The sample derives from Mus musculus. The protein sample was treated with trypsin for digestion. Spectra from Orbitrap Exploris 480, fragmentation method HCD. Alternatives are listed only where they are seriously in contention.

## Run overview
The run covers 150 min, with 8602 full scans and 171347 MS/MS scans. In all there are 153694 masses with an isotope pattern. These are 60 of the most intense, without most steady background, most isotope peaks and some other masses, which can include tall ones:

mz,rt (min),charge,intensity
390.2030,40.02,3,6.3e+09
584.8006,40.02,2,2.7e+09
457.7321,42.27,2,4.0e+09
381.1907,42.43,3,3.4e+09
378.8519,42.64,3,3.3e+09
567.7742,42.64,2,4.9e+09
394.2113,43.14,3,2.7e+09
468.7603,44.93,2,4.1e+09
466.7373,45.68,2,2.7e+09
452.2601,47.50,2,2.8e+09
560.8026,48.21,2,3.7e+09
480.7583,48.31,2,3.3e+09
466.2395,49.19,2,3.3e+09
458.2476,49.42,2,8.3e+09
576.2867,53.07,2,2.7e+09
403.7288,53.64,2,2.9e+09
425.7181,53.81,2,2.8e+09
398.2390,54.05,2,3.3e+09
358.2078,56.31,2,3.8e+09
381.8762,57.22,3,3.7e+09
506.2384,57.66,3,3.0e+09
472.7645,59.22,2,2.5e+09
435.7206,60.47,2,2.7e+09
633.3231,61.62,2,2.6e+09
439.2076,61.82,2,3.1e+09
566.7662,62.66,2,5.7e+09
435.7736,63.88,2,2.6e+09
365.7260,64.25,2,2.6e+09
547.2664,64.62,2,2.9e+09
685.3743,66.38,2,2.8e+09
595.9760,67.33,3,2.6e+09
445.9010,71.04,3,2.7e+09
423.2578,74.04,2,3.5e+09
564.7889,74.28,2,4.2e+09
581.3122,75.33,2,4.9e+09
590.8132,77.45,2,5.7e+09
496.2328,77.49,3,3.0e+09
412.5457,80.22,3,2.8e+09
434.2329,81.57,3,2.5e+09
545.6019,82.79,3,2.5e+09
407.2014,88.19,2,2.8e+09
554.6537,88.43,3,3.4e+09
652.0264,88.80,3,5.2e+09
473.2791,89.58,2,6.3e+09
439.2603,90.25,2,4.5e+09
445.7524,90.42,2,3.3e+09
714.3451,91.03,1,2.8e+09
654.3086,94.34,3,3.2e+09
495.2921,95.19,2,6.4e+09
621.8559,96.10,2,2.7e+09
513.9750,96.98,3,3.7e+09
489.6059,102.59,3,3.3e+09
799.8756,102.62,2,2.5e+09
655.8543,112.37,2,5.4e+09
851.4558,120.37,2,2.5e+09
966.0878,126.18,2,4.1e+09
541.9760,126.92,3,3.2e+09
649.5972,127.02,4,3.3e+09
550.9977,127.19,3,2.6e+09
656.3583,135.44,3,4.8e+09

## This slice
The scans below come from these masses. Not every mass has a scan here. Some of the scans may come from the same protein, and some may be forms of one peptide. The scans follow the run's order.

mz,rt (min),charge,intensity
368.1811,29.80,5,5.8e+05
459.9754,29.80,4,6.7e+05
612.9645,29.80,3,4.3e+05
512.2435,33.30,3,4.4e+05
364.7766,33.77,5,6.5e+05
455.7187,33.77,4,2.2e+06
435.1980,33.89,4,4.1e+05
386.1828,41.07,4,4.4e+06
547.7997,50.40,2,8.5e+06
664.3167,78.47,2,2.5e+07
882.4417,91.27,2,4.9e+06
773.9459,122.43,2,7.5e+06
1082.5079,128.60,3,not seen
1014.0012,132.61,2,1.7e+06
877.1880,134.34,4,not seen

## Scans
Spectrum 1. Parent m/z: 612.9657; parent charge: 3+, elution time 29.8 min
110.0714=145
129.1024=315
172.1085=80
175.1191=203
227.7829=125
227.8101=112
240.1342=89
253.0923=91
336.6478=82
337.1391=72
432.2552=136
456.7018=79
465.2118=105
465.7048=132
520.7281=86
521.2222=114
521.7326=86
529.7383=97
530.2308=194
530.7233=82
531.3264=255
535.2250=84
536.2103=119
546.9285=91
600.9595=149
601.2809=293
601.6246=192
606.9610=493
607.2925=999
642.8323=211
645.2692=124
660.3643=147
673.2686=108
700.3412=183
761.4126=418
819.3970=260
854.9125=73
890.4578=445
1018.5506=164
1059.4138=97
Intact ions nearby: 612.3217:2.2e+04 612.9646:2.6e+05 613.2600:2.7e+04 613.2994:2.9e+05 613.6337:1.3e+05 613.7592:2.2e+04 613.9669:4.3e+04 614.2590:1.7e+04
Possible identities:
1. QATHDHEKETEVKER: firm, 99%
Marked peaks:
- 110.0714: immonium H
- 172.1085: a2
- 175.1191: y1
- 253.0923: internal HD
- 336.6478: b6-H2O 2+
- 337.1391: b6-NH3 2+
- 432.2552: y3
- 465.2118: b8-H2O 2+
- 465.7048: b8-NH3 2+
- 529.7383: b9-H2O 2+
- 530.2308: b9-NH3 2+
- 531.3264: y4
- 535.2250: b5-H2O
- 536.2103: b5-NH3
- 606.9610: precursor-H2O 3+
- 607.2925: precursor-NH3 3+
- 642.8323: y10 2+
- 645.2692: b11-NH3 2+
- 660.3643: y5
- 673.2686: b6-NH3
- 700.3412: y11 2+
- 761.4126: y6
- 819.3970: y13 2+
- 854.9125: y14 2+
- 890.4578: y7
- 1018.5506: y8

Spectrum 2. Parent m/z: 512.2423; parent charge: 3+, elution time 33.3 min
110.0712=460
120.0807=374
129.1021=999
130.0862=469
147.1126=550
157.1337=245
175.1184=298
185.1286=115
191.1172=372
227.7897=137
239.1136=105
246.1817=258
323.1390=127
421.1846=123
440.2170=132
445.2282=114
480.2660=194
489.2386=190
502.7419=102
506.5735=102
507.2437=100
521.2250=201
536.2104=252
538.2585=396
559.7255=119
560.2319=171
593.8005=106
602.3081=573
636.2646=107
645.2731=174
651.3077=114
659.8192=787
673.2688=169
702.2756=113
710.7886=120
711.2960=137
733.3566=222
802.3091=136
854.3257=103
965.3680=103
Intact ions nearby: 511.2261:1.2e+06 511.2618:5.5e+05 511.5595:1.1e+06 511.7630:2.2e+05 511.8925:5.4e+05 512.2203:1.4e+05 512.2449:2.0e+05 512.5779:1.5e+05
Possible identities:
1. [-17.0265]-QATHDHEKETEVK: firm, 99%
Marked peaks:
- 110.0712: immonium H
- 129.1021: y1-H2O
- 130.0862: y1-NH3
- 147.1126: y1
- 246.1817: y2
- 421.1846: b4
- 521.2250: b9-H2O 2+
- 536.2104: b5
- 636.2646: b11-H2O 2+
- 645.2731: b11 2+
- 673.2688: b6
- 802.3091: b7

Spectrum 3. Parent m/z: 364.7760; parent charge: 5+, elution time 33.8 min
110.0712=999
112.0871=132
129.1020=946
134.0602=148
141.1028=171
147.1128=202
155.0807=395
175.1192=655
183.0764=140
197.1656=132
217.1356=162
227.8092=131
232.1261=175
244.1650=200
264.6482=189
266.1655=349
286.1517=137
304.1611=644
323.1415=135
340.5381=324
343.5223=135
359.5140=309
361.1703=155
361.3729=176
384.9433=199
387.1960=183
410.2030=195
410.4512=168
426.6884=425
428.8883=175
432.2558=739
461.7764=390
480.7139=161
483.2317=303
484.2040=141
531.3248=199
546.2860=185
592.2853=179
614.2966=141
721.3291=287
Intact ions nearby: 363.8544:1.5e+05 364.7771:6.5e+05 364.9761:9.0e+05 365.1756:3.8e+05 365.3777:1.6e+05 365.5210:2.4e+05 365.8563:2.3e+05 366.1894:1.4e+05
Compared with scan 1, this peptide measures about 17.03 Da lighter. Shared peaks include scan 1's y1, y3 and y4.
Possible identities:
1. [-17.0265]-QATHDHEKETEVKER: good, 90%
Marked peaks:
- 110.0712: immonium H
- 112.0871: immonium R-NH3
- 155.0807: a2
- 175.1192: y1
- 183.0764: b2
- 266.1655: y4 2+
- 286.1517: y2-H2O
- 304.1611: y2
- 361.1703: precursor-H2O 5+
- 361.3729: precursor-NH3 5+
- 428.8883: y10 3+
- 432.2558: y3
- 531.3248: y4

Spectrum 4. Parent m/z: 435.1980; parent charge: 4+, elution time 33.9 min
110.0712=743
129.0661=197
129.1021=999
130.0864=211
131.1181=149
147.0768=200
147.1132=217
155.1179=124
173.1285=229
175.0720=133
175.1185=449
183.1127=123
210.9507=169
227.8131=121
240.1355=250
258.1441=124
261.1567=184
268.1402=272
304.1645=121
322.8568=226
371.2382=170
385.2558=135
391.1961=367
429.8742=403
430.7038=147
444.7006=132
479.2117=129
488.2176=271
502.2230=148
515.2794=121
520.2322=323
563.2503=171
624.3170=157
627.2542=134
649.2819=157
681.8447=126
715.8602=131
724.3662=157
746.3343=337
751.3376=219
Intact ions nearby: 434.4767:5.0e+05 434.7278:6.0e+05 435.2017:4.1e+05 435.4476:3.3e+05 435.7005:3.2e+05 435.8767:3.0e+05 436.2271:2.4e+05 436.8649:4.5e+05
Possible identities:
1. QRPQEEHSPEESER: good, 90%
Marked peaks:
- 110.0712: immonium H
- 175.1185: y1
- 268.1402: b2-NH3
- 304.1645: y2
- 391.1961: y3
- 430.7038: precursor-H2O 4+
- 444.7006: b7-NH3 2+
- 488.2176: b8-NH3 2+
- 502.2230: y4-H2O
- 520.2322: y4
- 649.2819: y5
- 746.3343: y6
- 751.3376: b6-NH3

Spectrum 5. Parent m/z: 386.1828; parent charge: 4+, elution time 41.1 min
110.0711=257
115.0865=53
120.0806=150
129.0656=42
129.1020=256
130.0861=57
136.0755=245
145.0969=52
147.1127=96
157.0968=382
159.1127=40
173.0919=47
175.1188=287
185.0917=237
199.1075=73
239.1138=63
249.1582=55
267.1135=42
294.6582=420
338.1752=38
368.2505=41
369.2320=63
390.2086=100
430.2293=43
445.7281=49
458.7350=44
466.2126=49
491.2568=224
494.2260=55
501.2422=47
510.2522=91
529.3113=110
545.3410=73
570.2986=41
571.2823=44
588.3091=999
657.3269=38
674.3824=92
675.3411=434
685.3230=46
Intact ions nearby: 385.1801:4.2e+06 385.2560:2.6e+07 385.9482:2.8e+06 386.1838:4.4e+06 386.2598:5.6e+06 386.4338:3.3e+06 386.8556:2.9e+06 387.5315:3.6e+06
Possible identities:
1. QQEHEMERDAIR: good, 90%
Marked peaks:
- 110.0711: immonium H
- 175.1188: y1
- 239.1138: b2-H2O
- 445.7281: y7 2+
- 501.2422: y8-H2O 2+
- 510.2522: y8 2+

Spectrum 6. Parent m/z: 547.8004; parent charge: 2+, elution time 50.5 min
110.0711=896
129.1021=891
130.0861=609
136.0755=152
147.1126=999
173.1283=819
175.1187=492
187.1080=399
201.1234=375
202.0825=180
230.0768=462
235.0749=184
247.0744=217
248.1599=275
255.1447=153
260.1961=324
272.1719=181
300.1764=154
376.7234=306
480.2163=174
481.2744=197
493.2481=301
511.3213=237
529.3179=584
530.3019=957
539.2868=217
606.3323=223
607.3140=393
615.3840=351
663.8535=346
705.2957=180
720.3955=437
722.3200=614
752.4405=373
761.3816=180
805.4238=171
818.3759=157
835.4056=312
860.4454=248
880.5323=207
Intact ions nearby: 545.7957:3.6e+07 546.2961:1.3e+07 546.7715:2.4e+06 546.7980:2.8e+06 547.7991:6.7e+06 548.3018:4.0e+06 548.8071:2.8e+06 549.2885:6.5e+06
Possible identities:
1. NDLHNQIIK: firm, 99%
Marked peaks:
- 110.0711: immonium H
- 129.1021: y1-H2O
- 130.0861: y1-NH3
- 147.1126: y1
- 202.0825: a2
- 230.0768: b2
- 260.1961: y2
- 376.7234: y6 2+
- 480.2163: b4
- 493.2481: internal LHNQ
- 539.2868: precursor-NH3 2+
- 615.3840: y5
- 705.2957: b6-NH3
- 722.3200: b6
- 752.4405: y6
- 818.3759: b7-NH3
- 835.4056: b7

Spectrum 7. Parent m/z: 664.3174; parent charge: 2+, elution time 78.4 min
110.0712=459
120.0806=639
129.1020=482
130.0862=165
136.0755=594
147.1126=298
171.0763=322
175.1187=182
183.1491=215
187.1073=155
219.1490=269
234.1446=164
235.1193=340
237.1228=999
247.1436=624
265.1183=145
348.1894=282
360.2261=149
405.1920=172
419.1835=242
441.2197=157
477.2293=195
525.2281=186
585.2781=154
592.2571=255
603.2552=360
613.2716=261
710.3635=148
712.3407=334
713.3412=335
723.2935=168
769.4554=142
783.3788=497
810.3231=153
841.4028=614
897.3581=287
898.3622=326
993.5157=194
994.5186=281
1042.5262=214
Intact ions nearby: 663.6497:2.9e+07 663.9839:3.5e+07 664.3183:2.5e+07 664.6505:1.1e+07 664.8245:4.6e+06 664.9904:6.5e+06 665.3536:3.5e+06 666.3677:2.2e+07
Possible identities:
1. KC[+57.0215]SEFKAENSK: fair, 70%
Marked peaks:
- 120.0806: immonium F
- 129.1020: y1-H2O
- 130.0862: y1-NH3
- 147.1126: y1
- 234.1446: y2
- 348.1894: y3
- 477.2293: y4

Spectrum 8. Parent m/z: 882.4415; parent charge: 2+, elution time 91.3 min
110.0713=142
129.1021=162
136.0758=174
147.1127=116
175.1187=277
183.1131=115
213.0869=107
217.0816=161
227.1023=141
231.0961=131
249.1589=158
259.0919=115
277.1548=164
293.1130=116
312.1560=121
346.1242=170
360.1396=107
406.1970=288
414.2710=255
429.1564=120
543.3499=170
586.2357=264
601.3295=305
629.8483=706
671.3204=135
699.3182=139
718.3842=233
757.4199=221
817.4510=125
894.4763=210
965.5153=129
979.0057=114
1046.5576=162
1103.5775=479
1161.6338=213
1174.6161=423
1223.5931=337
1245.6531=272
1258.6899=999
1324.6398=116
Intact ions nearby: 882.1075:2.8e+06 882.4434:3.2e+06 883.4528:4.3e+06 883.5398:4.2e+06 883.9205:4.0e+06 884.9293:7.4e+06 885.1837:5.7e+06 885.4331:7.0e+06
Possible identities:
1. SPLAATPTFVTDSETAR: tentative, 60%
Marked peaks:
- 175.1187: y1
- 1223.5931: y11
- 1324.6398: y12

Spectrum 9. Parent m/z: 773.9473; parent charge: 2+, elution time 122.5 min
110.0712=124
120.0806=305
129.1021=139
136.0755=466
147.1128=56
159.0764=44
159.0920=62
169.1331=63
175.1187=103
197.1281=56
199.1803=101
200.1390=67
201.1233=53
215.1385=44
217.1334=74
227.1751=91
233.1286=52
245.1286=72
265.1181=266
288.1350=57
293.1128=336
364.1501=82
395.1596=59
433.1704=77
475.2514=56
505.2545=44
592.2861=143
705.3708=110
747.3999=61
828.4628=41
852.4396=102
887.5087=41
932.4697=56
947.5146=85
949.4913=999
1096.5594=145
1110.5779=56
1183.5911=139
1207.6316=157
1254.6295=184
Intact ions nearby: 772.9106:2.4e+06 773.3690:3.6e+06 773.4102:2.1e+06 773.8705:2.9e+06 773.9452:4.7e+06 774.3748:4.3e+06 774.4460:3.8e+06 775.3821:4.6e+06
Possible identities:
1. LILPYSLSEAITAR: firm, 99%
Marked peaks:
- 136.0755: immonium Y
- 175.1187: y1
- 199.1803: a2
- 227.1751: b2
- 747.3999: y7
- 947.5146: y9
- 1110.5779: y10
- 1207.6316: y11
Probable second peptide in the scan: YEASFPFLSLC[+57.0215]GR (2+), giving b2 293.1128, b3 364.1501, y4 505.2545, y5 592.2861, y6 705.3708, y7 852.4396, y8 949.4913, y9 1096.5594, y10 1183.5911, y11 1254.6295

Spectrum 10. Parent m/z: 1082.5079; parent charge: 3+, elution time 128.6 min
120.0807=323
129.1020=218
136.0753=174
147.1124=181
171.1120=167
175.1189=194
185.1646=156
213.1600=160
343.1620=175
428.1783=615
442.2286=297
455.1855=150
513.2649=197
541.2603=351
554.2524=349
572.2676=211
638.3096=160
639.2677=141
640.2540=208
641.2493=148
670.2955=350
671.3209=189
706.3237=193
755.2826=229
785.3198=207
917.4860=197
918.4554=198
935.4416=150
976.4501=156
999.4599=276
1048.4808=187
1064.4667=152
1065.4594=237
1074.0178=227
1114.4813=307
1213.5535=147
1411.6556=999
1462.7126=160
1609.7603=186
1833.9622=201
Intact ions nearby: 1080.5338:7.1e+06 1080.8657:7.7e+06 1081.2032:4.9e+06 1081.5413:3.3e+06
Possible identities:
1. QMLTSSFASMPLPGSGEIPTVDTIDSYMNR: good, 90%
Marked peaks:
- 120.0807: immonium F
- 136.0753: immonium Y
- 175.1189: y1
- 428.1783: internal PGSGE
- 541.2603: internal PGSGEI
- 670.2955: y5
- 706.3237: y12 2+
- 785.3198: y6
- 935.4416: b9-H2O
- 976.4501: y18 2+
- 999.4599: y8
- 1114.4813: y9
- 1213.5535: y10
- 1411.6556: y12

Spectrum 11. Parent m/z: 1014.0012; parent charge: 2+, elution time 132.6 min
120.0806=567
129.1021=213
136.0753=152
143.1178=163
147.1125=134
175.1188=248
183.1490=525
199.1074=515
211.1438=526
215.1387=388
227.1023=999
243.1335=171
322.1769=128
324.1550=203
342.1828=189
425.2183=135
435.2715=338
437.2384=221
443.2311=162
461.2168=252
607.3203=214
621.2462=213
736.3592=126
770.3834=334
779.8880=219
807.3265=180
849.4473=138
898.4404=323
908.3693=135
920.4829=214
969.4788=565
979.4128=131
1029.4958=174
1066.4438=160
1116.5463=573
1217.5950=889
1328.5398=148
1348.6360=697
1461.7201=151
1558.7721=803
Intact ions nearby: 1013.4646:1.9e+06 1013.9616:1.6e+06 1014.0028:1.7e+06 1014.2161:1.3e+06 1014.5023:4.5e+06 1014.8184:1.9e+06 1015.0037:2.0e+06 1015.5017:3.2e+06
Possible identities:
1. ELPEPLMTFAQYGDFLR: firm, 99%
Marked peaks:
- 120.0806: immonium F
- 136.0753: immonium Y
- 175.1188: y1
- 183.1490: internal LP-CO
- 199.1074: internal PE-CO
- 211.1438: internal LP
- 215.1387: a2
- 227.1023: internal PE
- 243.1335: b2
- 322.1769: b3-H2O
- 324.1550: internal PEP
- 342.1828: internal PLM
- 435.2715: y3
- 437.2384: internal LPEP
- 443.2311: internal PLMT
- 607.3203: y5
- 770.3834: y6
- 779.8880: y13 2+
- 898.4404: y7
- 969.4788: y8
- 1116.5463: y9
- 1217.5950: y10
- 1348.6360: y11
- 1461.7201: y12
- 1558.7721: y13
Probable second peptide in the scan: EAFQEALAAAGDKLVVVDFSATWC[+57.0215]GPC[+57.0215]K (3+), giving y1 147.1125, y4 461.2168, y5 621.2462, y6 807.3265, y7 908.3693, y8 979.4128, y9 1066.4438, y11 1328.5398

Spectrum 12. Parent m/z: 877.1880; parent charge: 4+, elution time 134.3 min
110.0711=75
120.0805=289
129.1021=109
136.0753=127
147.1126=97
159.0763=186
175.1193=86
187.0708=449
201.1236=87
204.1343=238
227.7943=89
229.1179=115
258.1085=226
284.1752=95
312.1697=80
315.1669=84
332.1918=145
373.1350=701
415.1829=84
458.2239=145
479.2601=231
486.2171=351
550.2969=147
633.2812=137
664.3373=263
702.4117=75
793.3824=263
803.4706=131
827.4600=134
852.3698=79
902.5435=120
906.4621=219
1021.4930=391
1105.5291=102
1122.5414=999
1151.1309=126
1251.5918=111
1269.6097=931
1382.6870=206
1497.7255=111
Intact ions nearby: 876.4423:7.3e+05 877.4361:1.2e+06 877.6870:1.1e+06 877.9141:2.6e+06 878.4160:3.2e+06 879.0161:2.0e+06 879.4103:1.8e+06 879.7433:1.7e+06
Possible identities:
1. TEPAMLMAPDKAESC[+57.0215]QGDLSTLASVVTSLANLGK: tentative, 60%
Marked peaks:
- 129.1021: y1-H2O
- 147.1126: y1
- 204.1343: y2
- 702.4117: y7
- 803.4706: y8
- 902.5435: y9
Probable second peptide in the scan: DAADLFTDLENAFQGK (2+), giving b2 187.0708, b3 258.1085, y3 332.1918, b4 373.1350, y4 479.2601, b5 486.2171, y5 550.2969, y6 664.3373, y7 793.3824, y8 906.4621, y9 1021.4930, y10 1122.5414, y11 1269.6097, y12 1382.6870, y13 1497.7255

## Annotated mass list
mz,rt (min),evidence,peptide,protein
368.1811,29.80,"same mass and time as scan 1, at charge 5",QATHDHEKETEVKER,Hmg20a
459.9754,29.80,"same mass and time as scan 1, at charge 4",QATHDHEKETEVKER,Hmg20a
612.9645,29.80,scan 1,QATHDHEKETEVKER,Hmg20a
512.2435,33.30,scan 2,[-17.0265]-QATHDHEKETEVK,Hmg20a
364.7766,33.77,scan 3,[-17.0265]-QATHDHEKETEVKER,Hmg20a
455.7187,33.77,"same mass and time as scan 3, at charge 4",[-17.0265]-QATHDHEKETEVKER,Hmg20a
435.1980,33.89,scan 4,QRPQEEHSPEESER,Mrpl40
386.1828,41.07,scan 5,QQEHEMERDAIR,Mrpl40
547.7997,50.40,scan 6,NDLHNQIIK,a variant or close relative of Myo9b
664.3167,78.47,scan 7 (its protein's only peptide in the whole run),KC[+57.0215]SEFKAENSK (uncertain),"Fgd3, if the peptide is right (rests on one peptide)"
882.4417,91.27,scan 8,SPLAATPTFVTDSETAR (uncertain),"Nr2c1, if the peptide is right"
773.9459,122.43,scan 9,LILPYSLSEAITAR,Myo9b
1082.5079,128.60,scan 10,QMLTSSFASMPLPGSGEIPTVDTIDSYMNR,Hmg20a
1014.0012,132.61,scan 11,ELPEPLMTFAQYGDFLR,Myo9b
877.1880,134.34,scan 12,TEPAMLMAPDKAESC[+57.0215]QGDLSTLASVVTSLANLGK (uncertain),"Nr2c1, if the peptide is right"

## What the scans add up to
- Scans 1, 2, 3 and 10: 3 peptides of High mobility group protein 20A (Hmg20a, Q9DC33). These scans cover residues 198-212 and 289-318 of its 346 residues.
- Scans 4 and 5: 2 peptides of Large ribosomal subunit protein mL40 (Mrpl40, Q9Z2Q5). These scans cover residues 100-113 and 126-137 of its 206 residues.
- Scans 6, 9 and 11: 3 peptides of Unconventional myosin-IXb (Myo9b, Q9QY06) or of its close relatives.